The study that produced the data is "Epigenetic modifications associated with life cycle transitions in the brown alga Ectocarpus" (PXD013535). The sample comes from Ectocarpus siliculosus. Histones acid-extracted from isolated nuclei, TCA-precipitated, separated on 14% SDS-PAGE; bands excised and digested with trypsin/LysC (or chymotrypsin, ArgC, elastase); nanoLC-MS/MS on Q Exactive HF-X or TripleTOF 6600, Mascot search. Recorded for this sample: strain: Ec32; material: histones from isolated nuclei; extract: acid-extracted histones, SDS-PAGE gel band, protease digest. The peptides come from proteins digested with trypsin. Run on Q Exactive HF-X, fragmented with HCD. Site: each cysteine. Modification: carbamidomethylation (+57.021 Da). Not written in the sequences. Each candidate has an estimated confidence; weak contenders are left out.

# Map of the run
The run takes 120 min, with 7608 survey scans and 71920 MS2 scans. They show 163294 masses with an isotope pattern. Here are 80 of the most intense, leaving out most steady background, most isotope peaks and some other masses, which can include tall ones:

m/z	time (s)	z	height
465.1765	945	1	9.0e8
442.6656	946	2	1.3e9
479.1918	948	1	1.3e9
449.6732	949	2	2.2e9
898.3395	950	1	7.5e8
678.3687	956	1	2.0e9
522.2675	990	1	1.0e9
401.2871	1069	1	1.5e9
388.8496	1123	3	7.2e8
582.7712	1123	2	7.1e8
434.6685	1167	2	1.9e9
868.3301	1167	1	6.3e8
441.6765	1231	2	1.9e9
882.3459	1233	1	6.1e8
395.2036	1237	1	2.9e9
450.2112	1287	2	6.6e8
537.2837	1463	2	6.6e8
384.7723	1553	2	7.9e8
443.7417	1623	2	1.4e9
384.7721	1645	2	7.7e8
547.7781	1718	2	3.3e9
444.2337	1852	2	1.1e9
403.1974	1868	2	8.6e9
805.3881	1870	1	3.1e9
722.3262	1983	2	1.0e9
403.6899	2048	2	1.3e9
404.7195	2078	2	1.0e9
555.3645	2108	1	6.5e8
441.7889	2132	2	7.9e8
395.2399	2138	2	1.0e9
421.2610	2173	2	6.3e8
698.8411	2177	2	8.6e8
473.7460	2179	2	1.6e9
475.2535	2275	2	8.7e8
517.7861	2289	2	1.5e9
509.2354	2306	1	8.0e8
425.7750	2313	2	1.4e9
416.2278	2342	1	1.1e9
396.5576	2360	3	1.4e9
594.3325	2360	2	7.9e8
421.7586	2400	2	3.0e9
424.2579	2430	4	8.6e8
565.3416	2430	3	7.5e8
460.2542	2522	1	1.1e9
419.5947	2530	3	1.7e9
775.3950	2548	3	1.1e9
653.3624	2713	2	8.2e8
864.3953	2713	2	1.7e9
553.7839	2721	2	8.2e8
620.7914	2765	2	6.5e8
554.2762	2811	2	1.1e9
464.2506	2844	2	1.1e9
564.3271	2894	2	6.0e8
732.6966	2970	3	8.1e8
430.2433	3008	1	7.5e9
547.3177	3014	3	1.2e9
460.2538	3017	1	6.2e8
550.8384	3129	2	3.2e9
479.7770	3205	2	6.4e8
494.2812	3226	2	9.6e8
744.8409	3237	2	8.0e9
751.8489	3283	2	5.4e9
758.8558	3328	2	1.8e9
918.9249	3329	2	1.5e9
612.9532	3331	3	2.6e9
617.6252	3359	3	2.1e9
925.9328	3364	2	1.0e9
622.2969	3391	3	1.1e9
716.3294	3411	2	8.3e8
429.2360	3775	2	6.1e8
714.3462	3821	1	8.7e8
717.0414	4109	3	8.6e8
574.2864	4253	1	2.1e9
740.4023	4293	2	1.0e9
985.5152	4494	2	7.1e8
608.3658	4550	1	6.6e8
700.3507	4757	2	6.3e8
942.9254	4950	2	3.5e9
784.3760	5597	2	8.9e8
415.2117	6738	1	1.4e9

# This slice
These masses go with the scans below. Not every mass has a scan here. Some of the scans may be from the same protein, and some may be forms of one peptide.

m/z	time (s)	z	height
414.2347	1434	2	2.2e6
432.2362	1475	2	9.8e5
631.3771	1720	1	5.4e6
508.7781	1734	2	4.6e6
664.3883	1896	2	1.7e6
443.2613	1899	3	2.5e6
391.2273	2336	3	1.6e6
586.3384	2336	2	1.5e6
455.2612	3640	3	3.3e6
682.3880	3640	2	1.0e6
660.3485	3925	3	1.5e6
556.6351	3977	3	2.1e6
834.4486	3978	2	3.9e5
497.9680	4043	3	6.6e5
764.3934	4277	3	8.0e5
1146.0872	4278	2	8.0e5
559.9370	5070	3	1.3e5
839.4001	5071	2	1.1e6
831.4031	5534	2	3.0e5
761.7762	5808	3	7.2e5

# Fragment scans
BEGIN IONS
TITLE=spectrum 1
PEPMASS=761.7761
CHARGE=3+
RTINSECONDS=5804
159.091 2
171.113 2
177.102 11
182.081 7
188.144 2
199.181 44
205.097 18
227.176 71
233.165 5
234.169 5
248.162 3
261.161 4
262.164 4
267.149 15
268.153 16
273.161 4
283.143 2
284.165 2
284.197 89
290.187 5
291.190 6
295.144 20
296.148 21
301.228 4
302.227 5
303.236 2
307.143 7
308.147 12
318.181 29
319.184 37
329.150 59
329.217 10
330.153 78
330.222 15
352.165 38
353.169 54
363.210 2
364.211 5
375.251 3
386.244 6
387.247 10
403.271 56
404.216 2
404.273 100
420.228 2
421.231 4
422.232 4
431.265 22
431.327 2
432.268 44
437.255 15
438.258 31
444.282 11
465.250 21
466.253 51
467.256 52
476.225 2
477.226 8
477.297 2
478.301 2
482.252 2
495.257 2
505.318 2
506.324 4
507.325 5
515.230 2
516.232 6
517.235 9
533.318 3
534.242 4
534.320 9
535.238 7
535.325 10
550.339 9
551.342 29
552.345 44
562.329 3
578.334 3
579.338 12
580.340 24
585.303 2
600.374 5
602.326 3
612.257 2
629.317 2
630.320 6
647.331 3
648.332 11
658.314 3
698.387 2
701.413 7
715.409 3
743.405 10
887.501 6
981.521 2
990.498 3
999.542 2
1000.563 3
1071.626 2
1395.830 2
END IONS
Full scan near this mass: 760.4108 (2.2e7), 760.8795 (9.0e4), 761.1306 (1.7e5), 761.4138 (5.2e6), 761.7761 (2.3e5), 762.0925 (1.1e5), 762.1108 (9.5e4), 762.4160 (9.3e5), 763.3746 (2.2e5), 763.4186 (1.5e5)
Explained peaks:
| m/z | ion |
|---|---|
| 159.091 | imm(W) |
| 248.162 | y2 |
| 329.217 | y3-H2O |
| 444.282 | y4 |
| 600.374 | y6 |
| 701.413 | y7 |
| 887.501 | y8 |
| 981.521 | b10-H2O |
| 999.542 | b10 |
| 1000.563 | y9 |
| 1071.626 | y10 |
| 1395.830 | b14 |
Match: LKVGSQDIASIVALWTGVPVTK via the M+1 peak - very low

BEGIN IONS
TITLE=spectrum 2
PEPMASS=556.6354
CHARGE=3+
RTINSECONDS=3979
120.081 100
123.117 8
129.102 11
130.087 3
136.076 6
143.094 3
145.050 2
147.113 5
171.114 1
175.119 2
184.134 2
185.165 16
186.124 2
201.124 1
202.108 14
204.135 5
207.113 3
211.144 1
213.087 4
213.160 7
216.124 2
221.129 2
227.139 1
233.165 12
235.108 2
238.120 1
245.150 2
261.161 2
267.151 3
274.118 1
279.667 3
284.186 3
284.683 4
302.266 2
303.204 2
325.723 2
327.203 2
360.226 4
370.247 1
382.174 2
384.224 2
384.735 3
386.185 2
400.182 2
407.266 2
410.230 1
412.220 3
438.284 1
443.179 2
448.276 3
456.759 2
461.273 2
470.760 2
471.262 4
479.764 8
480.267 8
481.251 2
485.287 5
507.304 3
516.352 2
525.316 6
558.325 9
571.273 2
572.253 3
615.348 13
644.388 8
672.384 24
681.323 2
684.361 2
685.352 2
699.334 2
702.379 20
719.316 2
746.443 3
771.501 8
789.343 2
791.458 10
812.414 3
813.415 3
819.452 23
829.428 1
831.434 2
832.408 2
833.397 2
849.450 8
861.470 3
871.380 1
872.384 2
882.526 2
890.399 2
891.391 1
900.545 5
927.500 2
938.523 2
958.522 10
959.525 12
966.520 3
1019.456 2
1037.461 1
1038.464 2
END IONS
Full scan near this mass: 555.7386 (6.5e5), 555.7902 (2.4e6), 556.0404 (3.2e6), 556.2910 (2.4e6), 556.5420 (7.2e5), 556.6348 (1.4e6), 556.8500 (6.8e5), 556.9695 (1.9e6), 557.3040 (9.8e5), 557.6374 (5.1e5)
Explained peaks:
| m/z | ion |
|---|---|
| 120.081 | imm(F) |
| 129.102 | y1-H2O |
| 130.087 | y1-NH3 |
| 147.113 | y1 |
| 175.119 | b3-H2O++ |
| 186.124 | y2-H2O |
| 204.135 | y2 |
| 207.113 | int. SF-CO |
| 211.144 | int. PI |
| 235.108 | int. SF |
| 279.667 | y6++ |
| 303.204 | y3 |
| 360.226 | y4 |
| 410.230 | b7++ |
| 412.220 | int. PTGVG |
| 438.284 | b4 |
| 461.273 | y5 |
| 507.304 | b5-H2O |
| 525.316 | b5 |
| 558.325 | y6 |
| 615.348 | y7 |
| 644.388 | a6 |
| 672.384 | b6 |
| 685.352 | y8-NH3 |
| 702.379 | y8 |
| 791.458 | a7 |
| 819.452 | b7 |
| 831.434 | y9-H2O |
| 849.450 | y9 |
| 938.523 | a8 |
| 966.520 | b8 |
Match: RPIASFFFSGPTGVGK - very high

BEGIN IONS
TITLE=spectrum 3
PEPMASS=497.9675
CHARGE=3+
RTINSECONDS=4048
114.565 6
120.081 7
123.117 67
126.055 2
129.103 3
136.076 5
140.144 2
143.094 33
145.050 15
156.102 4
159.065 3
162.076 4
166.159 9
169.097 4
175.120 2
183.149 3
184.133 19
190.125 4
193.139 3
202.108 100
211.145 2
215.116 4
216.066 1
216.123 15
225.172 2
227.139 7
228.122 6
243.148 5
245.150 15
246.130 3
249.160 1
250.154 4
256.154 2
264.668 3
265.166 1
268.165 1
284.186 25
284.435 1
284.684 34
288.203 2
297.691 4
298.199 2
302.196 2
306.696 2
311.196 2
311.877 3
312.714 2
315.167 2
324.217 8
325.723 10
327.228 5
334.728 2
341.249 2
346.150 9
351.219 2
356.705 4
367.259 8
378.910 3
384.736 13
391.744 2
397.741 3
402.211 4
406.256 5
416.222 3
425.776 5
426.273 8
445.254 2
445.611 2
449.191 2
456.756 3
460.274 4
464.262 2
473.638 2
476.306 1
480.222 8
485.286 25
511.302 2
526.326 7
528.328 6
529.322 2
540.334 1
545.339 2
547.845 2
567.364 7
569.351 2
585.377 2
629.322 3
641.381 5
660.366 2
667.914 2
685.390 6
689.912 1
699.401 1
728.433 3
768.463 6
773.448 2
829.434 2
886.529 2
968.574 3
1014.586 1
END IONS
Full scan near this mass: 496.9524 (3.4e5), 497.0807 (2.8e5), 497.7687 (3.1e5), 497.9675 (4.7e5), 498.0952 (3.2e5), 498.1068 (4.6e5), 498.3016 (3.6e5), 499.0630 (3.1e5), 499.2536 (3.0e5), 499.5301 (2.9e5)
Explained peaks:
| m/z | ion |
|---|---|
| 175.120 | y1 |
| 183.149 | a2 |
| 211.145 | b2 |
| 288.203 | y2 |
| 460.274 | y12+++ |
| 529.322 | b10-H2O++ |
| 545.339 | y4 |
| 641.381 | y11++ |
| 660.366 | y5 |
| 689.912 | y12++ |
| 773.448 | y6 |
| 886.529 | y7 |
| 1014.586 | y8 |
Match: LPPAVQILDKELR - high

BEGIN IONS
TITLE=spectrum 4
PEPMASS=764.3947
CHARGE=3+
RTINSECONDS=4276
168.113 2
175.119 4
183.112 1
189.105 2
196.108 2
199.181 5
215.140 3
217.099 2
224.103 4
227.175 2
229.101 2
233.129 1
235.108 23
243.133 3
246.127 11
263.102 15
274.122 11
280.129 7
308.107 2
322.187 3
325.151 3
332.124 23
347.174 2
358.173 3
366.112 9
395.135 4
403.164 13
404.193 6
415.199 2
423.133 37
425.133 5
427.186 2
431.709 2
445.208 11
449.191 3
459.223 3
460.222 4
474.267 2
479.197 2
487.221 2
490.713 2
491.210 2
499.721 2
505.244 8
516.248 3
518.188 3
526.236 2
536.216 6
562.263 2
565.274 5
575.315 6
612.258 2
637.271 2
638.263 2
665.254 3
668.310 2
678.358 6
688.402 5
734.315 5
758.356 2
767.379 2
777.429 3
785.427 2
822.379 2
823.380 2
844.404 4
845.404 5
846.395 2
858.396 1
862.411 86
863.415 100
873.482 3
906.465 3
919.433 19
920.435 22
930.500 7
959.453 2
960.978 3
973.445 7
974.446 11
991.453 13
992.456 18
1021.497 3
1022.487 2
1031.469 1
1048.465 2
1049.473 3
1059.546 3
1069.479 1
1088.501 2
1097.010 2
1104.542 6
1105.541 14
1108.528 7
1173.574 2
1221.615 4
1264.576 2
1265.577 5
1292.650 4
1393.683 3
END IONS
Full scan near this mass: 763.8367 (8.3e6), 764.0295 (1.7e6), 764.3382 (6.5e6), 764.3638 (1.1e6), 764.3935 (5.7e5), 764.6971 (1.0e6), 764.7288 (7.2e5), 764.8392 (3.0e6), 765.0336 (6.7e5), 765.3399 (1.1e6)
Explained peaks:
| m/z | ion |
|---|---|
| 175.119 | y1 |
| 199.181 | a2 |
| 227.175 | b2 |
| 474.267 | y4 |
| 575.315 | y5 |
| 688.402 | y6 |
| 785.427 | b8 |
| 873.482 | y8 |
| 930.500 | y9 |
| 960.978 | y18++ |
| 1059.546 | y10 |
| 1173.574 | y11 |
| 1393.683 | y13 |
Match: LIGSPPGYIGYNEGGQLTEAVR - high

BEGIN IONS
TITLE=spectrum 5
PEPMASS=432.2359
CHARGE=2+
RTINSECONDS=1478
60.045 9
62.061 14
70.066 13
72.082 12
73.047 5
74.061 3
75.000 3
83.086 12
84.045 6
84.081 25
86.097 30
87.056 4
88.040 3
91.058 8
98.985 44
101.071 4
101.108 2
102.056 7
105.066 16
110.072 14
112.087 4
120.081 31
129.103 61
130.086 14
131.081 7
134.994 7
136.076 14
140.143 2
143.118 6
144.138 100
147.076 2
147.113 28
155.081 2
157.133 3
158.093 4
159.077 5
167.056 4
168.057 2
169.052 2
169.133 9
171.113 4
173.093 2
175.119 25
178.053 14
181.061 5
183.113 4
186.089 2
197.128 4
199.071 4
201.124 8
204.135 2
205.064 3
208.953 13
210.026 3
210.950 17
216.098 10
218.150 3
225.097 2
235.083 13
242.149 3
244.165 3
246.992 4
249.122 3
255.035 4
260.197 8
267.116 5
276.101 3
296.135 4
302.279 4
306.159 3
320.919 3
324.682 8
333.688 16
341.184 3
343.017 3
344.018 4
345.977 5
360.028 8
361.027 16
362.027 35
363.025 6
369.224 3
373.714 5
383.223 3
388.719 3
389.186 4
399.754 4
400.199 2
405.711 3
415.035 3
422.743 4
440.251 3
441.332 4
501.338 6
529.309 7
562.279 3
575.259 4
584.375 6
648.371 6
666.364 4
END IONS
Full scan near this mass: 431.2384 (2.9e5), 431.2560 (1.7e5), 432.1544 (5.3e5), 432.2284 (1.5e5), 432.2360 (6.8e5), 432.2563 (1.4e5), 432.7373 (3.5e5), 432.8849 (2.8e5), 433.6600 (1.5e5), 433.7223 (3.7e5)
Explained peaks:
| m/z | ion |
|---|---|
| 60.045 | a1 |
| 84.045 | imm(Q-NH3) |
| 84.081 | imm(K-NH3) |
| 86.097 | imm(L/I) |
| 101.071 | imm(Q) |
| 101.108 | imm(K) |
| 129.103 | y1-H2O |
| 130.086 | y1-NH3 |
| 147.113 | y1 |
| 199.071 | b2-NH3 |
| 216.098 | b2 |
| 260.197 | y2 |
| 388.719 | y7++ |
| 501.338 | y5 |
| 584.375 | y6-CH4SO |
| 648.371 | y6 |
Match: SQM(ox)GAIIK - high

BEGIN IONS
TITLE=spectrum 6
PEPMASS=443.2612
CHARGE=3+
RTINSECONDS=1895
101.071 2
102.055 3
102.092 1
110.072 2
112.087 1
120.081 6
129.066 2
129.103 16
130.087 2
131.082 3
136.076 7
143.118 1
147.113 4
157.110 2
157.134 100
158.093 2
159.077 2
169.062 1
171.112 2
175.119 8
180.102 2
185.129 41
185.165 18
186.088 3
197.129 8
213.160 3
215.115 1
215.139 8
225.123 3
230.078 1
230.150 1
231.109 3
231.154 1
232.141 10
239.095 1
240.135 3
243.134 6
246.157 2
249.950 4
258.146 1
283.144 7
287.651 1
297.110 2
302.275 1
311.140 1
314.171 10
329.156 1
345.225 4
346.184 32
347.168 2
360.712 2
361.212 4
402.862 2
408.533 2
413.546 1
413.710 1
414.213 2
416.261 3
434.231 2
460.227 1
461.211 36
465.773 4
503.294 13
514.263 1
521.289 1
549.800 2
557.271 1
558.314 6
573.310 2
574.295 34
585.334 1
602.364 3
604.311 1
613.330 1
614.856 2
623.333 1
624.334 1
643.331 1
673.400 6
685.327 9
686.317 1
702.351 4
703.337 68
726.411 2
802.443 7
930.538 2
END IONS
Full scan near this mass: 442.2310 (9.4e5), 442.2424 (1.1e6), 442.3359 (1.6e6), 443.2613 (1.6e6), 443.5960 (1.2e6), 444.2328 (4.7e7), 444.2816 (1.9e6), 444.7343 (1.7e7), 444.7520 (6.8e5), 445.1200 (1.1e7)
Explained peaks:
| m/z | ion |
|---|---|
| 101.071 | imm(Q) |
| 102.055 | imm(E) |
| 112.087 | imm(R-NH3) |
| 157.110 | y1-H2O |
| 158.093 | y1-NH3 |
| 175.119 | y1 |
| 185.165 | a2 |
| 213.160 | b2 |
| 246.157 | y2 |
| 345.225 | y3 |
| 416.261 | y4 |
| 465.773 | y9++ |
| 503.294 | y5 |
| 521.289 | y10-NH3++ |
| 549.800 | y11-NH3++ |
| 558.314 | y11++ |
| 585.334 | y6-NH3 |
| 602.364 | y6 |
| 614.856 | y12++ |
| 673.400 | y7 |
| 726.411 | b7 |
| 802.443 | y8 |
| 930.538 | y9 |
Match: VIGQKEAVSAVAR - very high

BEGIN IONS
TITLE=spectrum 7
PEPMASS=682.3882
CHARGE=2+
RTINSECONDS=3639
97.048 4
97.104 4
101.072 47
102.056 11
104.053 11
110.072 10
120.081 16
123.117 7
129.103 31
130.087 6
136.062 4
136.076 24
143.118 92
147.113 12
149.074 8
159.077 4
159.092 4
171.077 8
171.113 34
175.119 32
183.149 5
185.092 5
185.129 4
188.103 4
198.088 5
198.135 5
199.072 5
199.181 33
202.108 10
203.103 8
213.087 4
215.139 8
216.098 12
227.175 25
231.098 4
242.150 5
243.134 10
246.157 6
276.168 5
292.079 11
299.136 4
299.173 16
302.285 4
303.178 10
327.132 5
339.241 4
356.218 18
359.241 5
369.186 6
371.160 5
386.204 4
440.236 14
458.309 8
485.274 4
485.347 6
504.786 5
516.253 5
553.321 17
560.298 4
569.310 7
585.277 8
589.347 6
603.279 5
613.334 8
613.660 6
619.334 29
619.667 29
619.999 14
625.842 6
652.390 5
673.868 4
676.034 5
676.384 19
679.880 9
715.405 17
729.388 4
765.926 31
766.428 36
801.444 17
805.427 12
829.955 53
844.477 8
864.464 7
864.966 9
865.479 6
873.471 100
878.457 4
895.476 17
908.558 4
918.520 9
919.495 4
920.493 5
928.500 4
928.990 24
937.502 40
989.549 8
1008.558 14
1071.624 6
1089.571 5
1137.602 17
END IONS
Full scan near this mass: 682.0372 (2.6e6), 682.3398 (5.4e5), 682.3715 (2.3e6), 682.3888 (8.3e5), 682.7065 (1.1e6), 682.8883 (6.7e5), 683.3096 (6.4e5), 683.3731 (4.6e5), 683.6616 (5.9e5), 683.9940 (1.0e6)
Explained peaks:
| m/z | ion |
|---|---|
| 101.072 | imm(Q) |
| 102.056 | imm(E) |
| 110.072 | imm(H) |
| 175.119 | y1 |
| 199.181 | a2 |
| 227.175 | b2 |
| 303.178 | y2 |
| 356.218 | b3 |
| 440.236 | y3 |
| 504.786 | y8++ |
| 553.321 | y4 |
| 560.298 | y9-H2O++ |
| 569.310 | y9++ |
| 625.842 | y10++ |
| 652.390 | y5 |
| 766.428 | y6 |
| 878.457 | y7-NH3 |
| 895.476 | y7 |
| 1008.558 | y8 |
| 1137.602 | y9 |
Match: LLELENVLHQR - very high

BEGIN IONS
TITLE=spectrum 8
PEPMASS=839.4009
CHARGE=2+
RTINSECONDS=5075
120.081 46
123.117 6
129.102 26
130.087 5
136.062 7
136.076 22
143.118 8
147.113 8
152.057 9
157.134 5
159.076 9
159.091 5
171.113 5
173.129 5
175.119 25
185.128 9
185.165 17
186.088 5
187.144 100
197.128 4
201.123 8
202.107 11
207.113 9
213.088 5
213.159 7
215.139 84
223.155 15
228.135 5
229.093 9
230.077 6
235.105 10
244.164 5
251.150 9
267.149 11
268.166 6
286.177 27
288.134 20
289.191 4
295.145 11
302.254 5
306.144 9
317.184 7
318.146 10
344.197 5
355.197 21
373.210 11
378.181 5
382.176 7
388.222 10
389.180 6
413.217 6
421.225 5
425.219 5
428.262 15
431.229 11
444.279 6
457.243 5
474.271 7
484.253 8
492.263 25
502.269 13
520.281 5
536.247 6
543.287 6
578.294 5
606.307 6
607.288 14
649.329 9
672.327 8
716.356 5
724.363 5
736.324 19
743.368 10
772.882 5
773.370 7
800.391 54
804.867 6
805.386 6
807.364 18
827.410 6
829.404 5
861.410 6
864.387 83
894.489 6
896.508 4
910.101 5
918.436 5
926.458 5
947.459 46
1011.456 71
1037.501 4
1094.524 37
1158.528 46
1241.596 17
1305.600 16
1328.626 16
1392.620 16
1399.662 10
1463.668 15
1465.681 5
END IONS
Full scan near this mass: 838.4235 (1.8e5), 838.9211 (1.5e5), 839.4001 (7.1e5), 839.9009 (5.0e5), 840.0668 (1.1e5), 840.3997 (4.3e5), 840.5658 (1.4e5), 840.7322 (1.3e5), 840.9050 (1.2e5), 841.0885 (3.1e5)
Explained peaks:
| m/z | ion |
|---|---|
| 120.081 | imm(F) |
| 157.134 | int. LA-CO |
| 159.076 | int. AS |
| 175.119 | y1 |
| 185.128 | int. LA |
| 187.144 | a2 |
| 197.128 | b2-H2O |
| 215.139 | b2 |
| 267.149 | int. FF-CO |
| 268.166 | b3-H2O |
| 286.177 | b3 |
| 288.134 | int. ASF-H2O |
| 295.145 | int. FF |
| 306.144 | int. ASF |
| 318.146 | int. AM(ox)V |
| 355.197 | b4-H2O |
| 373.210 | b4 |
| 382.176 | int. SFF |
| 421.225 | y3 |
| 428.262 | y4-CH4SO |
| 492.263 | y4 |
| 502.269 | b5-H2O |
| 520.281 | b5 |
| 543.287 | y5-CH4SO |
| 607.288 | y5 |
| 649.329 | b6-H2O |
| 736.324 | y6 |
| 743.368 | y7-CH4SO |
| 800.391 | y8-CH4SO |
| 807.364 | y7 |
| 864.387 | y8 |
| 947.459 | y9-CH4SO |
| 1011.456 | y9 |
| 1094.524 | y10-CH4SO |
| 1158.528 | y10 |
| 1241.596 | y11-CH4SO |
| 1305.600 | y11 |
| 1328.626 | y12-CH4SO |
| 1392.620 | y12 |
| 1399.662 | y13-CH4SO |
| 1463.668 | y13 |
Match: TLASFFFGAEDAM(ox)VR - very high

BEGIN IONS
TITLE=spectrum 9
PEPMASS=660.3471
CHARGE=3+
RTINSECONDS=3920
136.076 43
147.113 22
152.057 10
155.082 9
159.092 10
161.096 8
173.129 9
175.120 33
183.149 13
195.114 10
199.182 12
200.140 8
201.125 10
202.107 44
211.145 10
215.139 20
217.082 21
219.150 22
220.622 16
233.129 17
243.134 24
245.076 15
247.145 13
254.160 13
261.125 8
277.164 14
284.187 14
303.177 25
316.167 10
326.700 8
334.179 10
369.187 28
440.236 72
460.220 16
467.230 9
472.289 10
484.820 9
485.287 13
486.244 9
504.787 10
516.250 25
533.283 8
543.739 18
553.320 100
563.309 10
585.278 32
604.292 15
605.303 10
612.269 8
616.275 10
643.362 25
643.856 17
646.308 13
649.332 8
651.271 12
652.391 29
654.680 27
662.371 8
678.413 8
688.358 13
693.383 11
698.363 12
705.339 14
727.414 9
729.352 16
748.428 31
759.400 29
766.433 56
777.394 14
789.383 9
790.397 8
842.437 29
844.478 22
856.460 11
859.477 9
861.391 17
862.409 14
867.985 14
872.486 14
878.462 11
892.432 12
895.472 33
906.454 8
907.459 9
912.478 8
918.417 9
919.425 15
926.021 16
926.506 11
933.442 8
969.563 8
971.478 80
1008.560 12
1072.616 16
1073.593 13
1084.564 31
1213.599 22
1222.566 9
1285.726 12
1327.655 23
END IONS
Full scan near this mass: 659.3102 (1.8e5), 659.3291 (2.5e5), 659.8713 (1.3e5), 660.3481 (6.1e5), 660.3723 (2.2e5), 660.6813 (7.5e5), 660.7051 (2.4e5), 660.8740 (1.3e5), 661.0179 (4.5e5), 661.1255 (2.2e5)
Against scan 7, the neutral mass is about 615.26 Da heavier. Shared peaks include scan 7's y2, y3, y4, y5, y6, y7, y8 and y8++. Shifted by that mass: that scan's b2 to 842.437 (b7 here), b3 to 971.478 (b8 here).
Explained peaks:
| m/z | ion |
|---|---|
| 175.120 | y1 |
| 215.139 | int. LE-CO |
| 217.082 | a2 |
| 220.622 | y3++ |
| 243.134 | int. LE |
| 245.076 | b2 |
| 277.164 | y4++ |
| 303.177 | y2 |
| 326.700 | y5++ |
| 440.236 | y3 |
| 485.287 | int. NTRL |
| 486.244 | b8++ |
| 504.787 | y8++ |
| 553.320 | y4 |
| 616.275 | b5 |
| 652.391 | y5 |
| 654.680 | precursor-NH3+++ |
| 729.352 | b6 |
| 766.433 | y6 |
| 842.437 | b7 |
| 859.477 | y14-NH3++ |
| 867.985 | y14++ |
| 895.472 | y7 |
| 971.478 | b8 |
| 1008.560 | y8 |
| 1084.564 | b9 |
| 1213.599 | b10 |
| 1327.655 | b11 |
Match: DENTRLLELENVLHQR - very high
Likely also present: FVSLIASEPSIR, charge 2, m/z 659.87; its peaks: b2 247.145, b3 334.179, y4 472.289, y7 759.400, y8 872.486

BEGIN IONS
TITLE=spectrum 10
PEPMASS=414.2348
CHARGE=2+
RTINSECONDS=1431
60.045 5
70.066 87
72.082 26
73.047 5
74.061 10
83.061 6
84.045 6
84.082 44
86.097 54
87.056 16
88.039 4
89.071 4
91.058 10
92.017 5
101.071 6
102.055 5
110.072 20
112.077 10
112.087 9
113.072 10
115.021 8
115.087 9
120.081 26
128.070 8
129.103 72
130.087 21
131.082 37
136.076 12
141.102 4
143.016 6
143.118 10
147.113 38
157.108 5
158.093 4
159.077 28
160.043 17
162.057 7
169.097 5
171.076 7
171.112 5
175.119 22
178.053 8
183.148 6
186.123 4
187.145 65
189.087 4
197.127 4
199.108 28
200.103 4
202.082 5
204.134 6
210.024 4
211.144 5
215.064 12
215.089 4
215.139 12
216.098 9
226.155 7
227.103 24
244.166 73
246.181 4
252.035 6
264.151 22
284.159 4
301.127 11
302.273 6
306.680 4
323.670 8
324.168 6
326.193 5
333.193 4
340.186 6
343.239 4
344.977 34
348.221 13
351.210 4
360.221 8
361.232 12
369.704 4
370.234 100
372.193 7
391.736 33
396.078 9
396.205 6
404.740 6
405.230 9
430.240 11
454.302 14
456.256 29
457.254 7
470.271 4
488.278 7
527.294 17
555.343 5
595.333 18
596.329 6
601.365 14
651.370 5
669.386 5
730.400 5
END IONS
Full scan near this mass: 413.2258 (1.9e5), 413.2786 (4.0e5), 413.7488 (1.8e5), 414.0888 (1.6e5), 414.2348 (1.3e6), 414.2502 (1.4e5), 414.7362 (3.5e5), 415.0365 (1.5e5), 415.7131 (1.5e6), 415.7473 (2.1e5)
Explained peaks:
| m/z | ion |
|---|---|
| 60.045 | imm(S) |
| 70.066 | imm(P) |
| 74.061 | imm(T) |
| 84.082 | imm(K-NH3) |
| 86.097 | imm(L/I) |
| 87.056 | imm(N) |
| 129.103 | y1-H2O |
| 130.087 | y1-NH3 |
| 131.082 | a2 |
| 147.113 | y1 |
| 159.077 | b2 |
| 226.155 | y2-H2O |
| 244.166 | y2 |
| 326.193 | y6-H2O++ |
| 405.230 | precursor-H2O++ |
| 454.302 | y4 |
| 669.386 | y6 |
Match: ASNTPIPK - moderate

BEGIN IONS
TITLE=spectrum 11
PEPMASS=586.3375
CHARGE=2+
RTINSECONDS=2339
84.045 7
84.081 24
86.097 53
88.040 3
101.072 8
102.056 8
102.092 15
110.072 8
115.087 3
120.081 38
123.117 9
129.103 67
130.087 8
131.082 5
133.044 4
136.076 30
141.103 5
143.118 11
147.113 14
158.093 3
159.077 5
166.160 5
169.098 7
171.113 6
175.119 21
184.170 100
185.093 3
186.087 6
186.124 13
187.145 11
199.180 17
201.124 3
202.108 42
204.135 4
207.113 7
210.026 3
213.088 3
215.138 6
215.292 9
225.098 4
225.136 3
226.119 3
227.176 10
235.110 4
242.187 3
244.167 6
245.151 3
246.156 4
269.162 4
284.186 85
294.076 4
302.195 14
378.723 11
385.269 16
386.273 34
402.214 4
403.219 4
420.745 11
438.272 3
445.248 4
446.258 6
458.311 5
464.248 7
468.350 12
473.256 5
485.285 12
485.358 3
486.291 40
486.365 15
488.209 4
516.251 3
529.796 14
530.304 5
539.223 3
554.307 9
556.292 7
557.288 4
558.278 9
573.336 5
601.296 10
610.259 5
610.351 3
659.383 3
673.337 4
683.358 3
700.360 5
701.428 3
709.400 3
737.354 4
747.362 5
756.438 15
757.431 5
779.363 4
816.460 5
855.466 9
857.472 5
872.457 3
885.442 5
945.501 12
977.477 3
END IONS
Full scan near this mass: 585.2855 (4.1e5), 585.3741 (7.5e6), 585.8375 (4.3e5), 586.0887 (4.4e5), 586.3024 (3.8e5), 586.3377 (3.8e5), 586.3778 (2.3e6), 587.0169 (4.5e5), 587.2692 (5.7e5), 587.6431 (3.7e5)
Explained peaks:
| m/z | ion |
|---|---|
| 84.045 | imm(E-H2O) |
| 84.081 | imm(K-NH3) |
| 86.097 | imm(L/I) |
| 88.040 | imm(D) |
| 102.056 | imm(E) |
| 158.093 | y1-NH3 |
| 175.119 | y1 |
| 199.180 | a2 |
| 227.176 | b2 |
| 458.311 | y4 |
| 464.248 | y8-H2O++ |
| 473.256 | y8++ |
| 529.796 | y9++ |
| 573.336 | y5 |
| 701.428 | y6 |
| 816.460 | y7 |
| 945.501 | y8 |
Match: ILEDKDLAVR - high

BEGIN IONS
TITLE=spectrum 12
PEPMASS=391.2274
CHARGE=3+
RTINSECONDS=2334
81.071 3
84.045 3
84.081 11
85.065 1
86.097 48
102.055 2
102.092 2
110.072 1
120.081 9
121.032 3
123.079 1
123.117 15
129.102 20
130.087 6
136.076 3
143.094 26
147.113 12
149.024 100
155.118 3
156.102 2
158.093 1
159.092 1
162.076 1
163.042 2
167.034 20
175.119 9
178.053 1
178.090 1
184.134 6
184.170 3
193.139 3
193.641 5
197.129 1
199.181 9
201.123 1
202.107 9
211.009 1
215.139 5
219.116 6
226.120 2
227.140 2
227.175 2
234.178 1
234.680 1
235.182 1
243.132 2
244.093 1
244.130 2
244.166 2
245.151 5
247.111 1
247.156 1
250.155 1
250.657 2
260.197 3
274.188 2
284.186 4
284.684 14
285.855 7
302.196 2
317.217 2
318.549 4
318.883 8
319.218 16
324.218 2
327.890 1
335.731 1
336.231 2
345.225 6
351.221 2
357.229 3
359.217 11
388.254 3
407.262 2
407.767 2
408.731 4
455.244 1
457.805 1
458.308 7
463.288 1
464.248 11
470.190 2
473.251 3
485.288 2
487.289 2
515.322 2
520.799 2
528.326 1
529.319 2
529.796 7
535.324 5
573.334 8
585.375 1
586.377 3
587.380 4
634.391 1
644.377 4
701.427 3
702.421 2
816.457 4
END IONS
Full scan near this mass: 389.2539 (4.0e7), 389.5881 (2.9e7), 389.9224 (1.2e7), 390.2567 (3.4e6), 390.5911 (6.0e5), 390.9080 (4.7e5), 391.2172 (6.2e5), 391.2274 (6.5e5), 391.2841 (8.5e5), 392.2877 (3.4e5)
The same neutral mass as scan 11, in a different charge state and at about the same time. Shared peaks include scan 11's b2, y1, y4, y5, y6, y7, y8++ and y9++.
Explained peaks:
| m/z | ion |
|---|---|
| 84.045 | imm(E-H2O) |
| 84.081 | imm(K-NH3) |
| 86.097 | imm(L/I) |
| 102.055 | imm(E) |
| 158.093 | y1-NH3 |
| 175.119 | y1 |
| 199.181 | a2 |
| 227.175 | b2 |
| 274.188 | y2 |
| 345.225 | y3 |
| 351.221 | y6++ |
| 408.731 | y7++ |
| 458.308 | y4 |
| 464.248 | y8-H2O++ |
| 473.251 | y8++ |
| 529.796 | y9++ |
| 573.334 | y5 |
| 701.427 | y6 |
| 816.457 | y7 |
Match: ILEDKDLAVR - very high
Likely also present: M(ox)VFAGIK, charge 2, m/z 391.22; its peaks: y1 147.113, b2 247.111, y2 260.197, y3 317.217, y4 388.254, y5 535.324, y6 634.391

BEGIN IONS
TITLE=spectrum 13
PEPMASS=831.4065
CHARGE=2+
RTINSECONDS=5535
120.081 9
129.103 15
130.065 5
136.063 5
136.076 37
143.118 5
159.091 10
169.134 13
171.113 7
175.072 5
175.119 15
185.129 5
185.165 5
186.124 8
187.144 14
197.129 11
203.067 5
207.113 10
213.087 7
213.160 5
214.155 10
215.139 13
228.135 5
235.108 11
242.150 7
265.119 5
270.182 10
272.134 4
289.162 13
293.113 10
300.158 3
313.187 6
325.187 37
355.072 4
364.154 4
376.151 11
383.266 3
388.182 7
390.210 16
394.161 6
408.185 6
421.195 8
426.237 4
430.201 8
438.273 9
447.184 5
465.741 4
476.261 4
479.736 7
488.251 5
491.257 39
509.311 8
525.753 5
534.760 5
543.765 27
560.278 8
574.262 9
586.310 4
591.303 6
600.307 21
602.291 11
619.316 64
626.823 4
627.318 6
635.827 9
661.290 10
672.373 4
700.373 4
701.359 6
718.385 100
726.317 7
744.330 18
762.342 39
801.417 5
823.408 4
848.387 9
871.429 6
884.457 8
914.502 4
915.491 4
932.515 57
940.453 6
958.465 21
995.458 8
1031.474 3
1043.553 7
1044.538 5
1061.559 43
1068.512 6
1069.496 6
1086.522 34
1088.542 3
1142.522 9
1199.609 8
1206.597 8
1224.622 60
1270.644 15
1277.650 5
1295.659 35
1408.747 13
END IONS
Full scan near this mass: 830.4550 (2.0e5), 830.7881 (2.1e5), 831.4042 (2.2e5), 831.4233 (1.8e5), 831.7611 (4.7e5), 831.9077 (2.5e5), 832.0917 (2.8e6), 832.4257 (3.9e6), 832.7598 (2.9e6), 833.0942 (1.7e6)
Against scan 8, the neutral mass is about 15.99 Da lighter. Shared peaks include scan 8's b2 and y1. Moved by the same mass: that scan's y8 to 848.387, y9 to 995.458, y10 to 1142.522.
Explained peaks:
| m/z | ion |
|---|---|
| 120.081 | imm(F) |
| 175.119 | y1 |
| 187.144 | a2 |
| 197.129 | b2-H2O |
| 215.139 | b2 |
| 476.261 | y4 |
| 574.262 | y5-NH3 |
| 848.387 | y8 |
| 871.429 | b8 |
| 995.458 | y9 |
| 1142.522 | y10 |
Match: TLASFFFGAEDAMVR - high
Likely also present: DSGKWSTPVQIAYETLVQTTNR, charge 3, m/z 832.09; its peaks: b2 203.067, y2 289.162, b4 388.182, y3 390.210, y4 491.257, y5 619.316, b6 661.290, y6 718.385, b7 762.342, y8 932.515, y9 1061.559, b10 1086.522, y10 1224.622, b12 1270.644, y11 1295.659

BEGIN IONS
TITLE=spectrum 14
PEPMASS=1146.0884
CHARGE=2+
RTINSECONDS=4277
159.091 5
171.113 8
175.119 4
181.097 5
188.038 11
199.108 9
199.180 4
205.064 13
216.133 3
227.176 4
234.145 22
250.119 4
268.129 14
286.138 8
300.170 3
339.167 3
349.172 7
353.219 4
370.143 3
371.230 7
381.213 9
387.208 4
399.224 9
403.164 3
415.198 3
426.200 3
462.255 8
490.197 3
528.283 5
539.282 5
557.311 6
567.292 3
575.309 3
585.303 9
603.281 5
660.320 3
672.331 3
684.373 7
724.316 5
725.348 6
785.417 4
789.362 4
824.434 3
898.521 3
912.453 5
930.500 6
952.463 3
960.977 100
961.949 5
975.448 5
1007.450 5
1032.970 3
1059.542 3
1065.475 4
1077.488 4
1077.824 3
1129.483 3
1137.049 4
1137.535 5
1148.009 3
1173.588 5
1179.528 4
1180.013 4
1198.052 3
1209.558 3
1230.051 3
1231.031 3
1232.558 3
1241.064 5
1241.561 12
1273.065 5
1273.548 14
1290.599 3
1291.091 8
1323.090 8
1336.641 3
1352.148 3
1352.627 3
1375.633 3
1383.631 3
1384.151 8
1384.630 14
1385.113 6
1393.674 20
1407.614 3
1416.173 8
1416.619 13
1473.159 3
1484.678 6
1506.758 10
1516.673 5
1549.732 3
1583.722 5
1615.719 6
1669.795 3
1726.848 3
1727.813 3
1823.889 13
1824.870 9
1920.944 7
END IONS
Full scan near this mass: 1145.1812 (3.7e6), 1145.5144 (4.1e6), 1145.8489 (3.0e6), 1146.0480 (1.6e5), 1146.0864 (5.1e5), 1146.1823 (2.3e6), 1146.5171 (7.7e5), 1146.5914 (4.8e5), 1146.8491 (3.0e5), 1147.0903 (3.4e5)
Same neutral mass as scan 4, in a different charge state and at about the same time. Shared peaks include that scan's b8, y1, y5, y9, y10, y11, y13 and y18++.
Explained peaks:
| m/z | ion |
|---|---|
| 175.119 | y1 |
| 199.180 | a2 |
| 227.176 | b2 |
| 339.167 | int. GSPP |
| 353.219 | b4-H2O |
| 371.230 | b4 |
| 415.198 | int. PPGY |
| 528.283 | int. PPGYI |
| 557.311 | y5-H2O |
| 575.309 | y5 |
| 585.303 | int. PPGYIG |
| 660.320 | y12-NH3++ |
| 785.417 | b8 |
| 912.453 | y17++ |
| 930.500 | y9 |
| 952.463 | y18-NH3++ |
| 960.977 | y18++ |
| 1059.542 | y10 |
| 1173.588 | y11 |
| 1336.641 | y12 |
| 1393.674 | y13 |
| 1506.758 | y14 |
| 1726.848 | y16 |
| 1823.889 | y17 |
| 1920.944 | y18 |
Match: LIGSPPGYIGYNEGGQLTEAVR - very high

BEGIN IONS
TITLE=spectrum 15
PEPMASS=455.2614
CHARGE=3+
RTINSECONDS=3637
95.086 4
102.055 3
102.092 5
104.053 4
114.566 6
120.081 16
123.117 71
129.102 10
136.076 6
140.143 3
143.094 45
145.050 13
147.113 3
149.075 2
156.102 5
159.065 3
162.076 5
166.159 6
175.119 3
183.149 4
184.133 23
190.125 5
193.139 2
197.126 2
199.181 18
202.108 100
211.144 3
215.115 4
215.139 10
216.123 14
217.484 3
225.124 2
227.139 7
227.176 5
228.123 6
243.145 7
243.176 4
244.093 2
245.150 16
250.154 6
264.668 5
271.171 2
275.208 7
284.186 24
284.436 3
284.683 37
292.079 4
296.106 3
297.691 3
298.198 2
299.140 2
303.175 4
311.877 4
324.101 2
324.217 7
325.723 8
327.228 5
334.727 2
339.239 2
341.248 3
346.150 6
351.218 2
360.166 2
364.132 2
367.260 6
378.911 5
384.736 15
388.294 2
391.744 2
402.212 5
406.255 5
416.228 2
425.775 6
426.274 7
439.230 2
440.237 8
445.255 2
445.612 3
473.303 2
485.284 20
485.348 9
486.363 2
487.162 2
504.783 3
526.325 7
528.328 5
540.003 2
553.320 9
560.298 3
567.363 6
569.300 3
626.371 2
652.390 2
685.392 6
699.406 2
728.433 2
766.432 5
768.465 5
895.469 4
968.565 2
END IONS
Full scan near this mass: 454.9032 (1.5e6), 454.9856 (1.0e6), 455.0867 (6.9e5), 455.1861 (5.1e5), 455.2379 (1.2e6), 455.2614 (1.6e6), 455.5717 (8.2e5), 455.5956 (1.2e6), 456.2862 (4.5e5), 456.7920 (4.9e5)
Same neutral mass as scan 7, in a different charge state and at about the same time. Shared peaks include scan 7's y2, y3, y4, y5, y6, y7, y8++ and y9++.
Explained peaks:
| m/z | ion |
|---|---|
| 102.055 | imm(E) |
| 175.119 | y1 |
| 199.181 | a2 |
| 227.176 | b2 |
| 303.175 | y2 |
| 440.237 | y3 |
| 504.783 | y8++ |
| 553.320 | y4 |
| 560.298 | y9-H2O++ |
| 569.300 | y9++ |
| 652.390 | y5 |
| 766.432 | y6 |
| 895.469 | y7 |
Match: LLELENVLHQR - high

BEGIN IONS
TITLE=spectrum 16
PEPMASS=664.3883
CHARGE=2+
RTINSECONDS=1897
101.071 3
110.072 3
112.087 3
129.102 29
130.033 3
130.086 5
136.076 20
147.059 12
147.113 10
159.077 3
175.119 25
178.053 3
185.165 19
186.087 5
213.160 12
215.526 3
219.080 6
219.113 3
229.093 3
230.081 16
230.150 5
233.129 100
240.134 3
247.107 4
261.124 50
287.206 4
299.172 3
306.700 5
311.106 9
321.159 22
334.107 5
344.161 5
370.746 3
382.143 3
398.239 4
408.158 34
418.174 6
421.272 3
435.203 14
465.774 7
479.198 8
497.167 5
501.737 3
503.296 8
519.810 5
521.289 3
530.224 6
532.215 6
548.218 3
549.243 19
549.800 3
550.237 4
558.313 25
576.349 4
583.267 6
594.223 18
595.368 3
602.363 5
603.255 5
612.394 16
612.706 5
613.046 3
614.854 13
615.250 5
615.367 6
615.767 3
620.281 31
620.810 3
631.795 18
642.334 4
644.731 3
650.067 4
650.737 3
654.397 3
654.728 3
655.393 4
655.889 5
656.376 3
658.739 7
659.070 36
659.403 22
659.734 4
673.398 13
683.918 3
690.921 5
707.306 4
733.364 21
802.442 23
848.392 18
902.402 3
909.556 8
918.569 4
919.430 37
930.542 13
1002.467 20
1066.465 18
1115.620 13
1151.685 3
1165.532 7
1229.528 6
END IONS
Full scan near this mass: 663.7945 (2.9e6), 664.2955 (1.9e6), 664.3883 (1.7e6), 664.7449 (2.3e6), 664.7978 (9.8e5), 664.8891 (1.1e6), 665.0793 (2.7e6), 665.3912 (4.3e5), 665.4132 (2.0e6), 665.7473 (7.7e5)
Same neutral mass as scan 6, at another charge and at about the same time. Recurring here: scan 6's y5, y6, y7, y8, y9, y9++, y11++ and y12++.
Explained peaks:
| m/z | ion |
|---|---|
| 101.071 | imm(Q) |
| 112.087 | imm(R-NH3) |
| 175.119 | y1 |
| 185.165 | a2 |
| 213.160 | b2 |
| 398.239 | b4 |
| 465.774 | y9++ |
| 503.296 | y5 |
| 521.289 | y10-NH3++ |
| 549.800 | y11-NH3++ |
| 558.313 | y11++ |
| 602.363 | y6 |
| 614.854 | y12++ |
| 656.376 | y7-NH3 |
| 673.398 | y7 |
| 802.442 | y8 |
| 930.542 | y9 |
| 1115.620 | y11 |
Match: VIGQKEAVSAVAR - very high

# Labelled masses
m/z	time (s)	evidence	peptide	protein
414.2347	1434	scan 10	ASNTPIPK (uncertain)	clpC, if the peptide is right
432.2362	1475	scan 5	SQM(ox)GAIIK	clpC
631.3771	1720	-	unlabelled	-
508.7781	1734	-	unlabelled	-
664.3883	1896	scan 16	VIGQKEAVSAVAR	clpC
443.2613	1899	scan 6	VIGQKEAVSAVAR	clpC
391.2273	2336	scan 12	ILEDKDLAVR	clpC
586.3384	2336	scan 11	ILEDKDLAVR	clpC
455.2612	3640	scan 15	LLELENVLHQR	clpC
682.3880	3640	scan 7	LLELENVLHQR	clpC
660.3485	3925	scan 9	DENTRLLELENVLHQR	clpC
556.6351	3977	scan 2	RPIASFFFSGPTGVGK	clpC
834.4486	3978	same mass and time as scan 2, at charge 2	RPIASFFFSGPTGVGK	clpC
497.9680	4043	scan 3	LPPAVQILDKELR	clpC
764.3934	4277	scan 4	LIGSPPGYIGYNEGGQLTEAVR	clpC
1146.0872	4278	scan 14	LIGSPPGYIGYNEGGQLTEAVR	clpC
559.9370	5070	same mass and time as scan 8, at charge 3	TLASFFFGAEDAM(ox)VR	clpC
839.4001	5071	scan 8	TLASFFFGAEDAM(ox)VR	clpC
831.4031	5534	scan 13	TLASFFFGAEDAMVR	clpC
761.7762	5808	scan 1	LKVGSQDIASIVALWTGVPVTK via the M+1 peak (only a guess)	clpC, if the peptide is right

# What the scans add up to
- Scans 2, 3, 4, 5, 6, 7, 8, 9, 11, 12, 13, 14, 15 and 16: 9 peptides of ATP-dependent Clp protease ATP-binding subunit clpA homolog (clpC, D1J7B8). These scans cover residues 435-447, 449-458, 477-484, 523-551, 565-580, 586-600 and 615-636 of its 903 residues. Scans 1 and 10 may belong here too.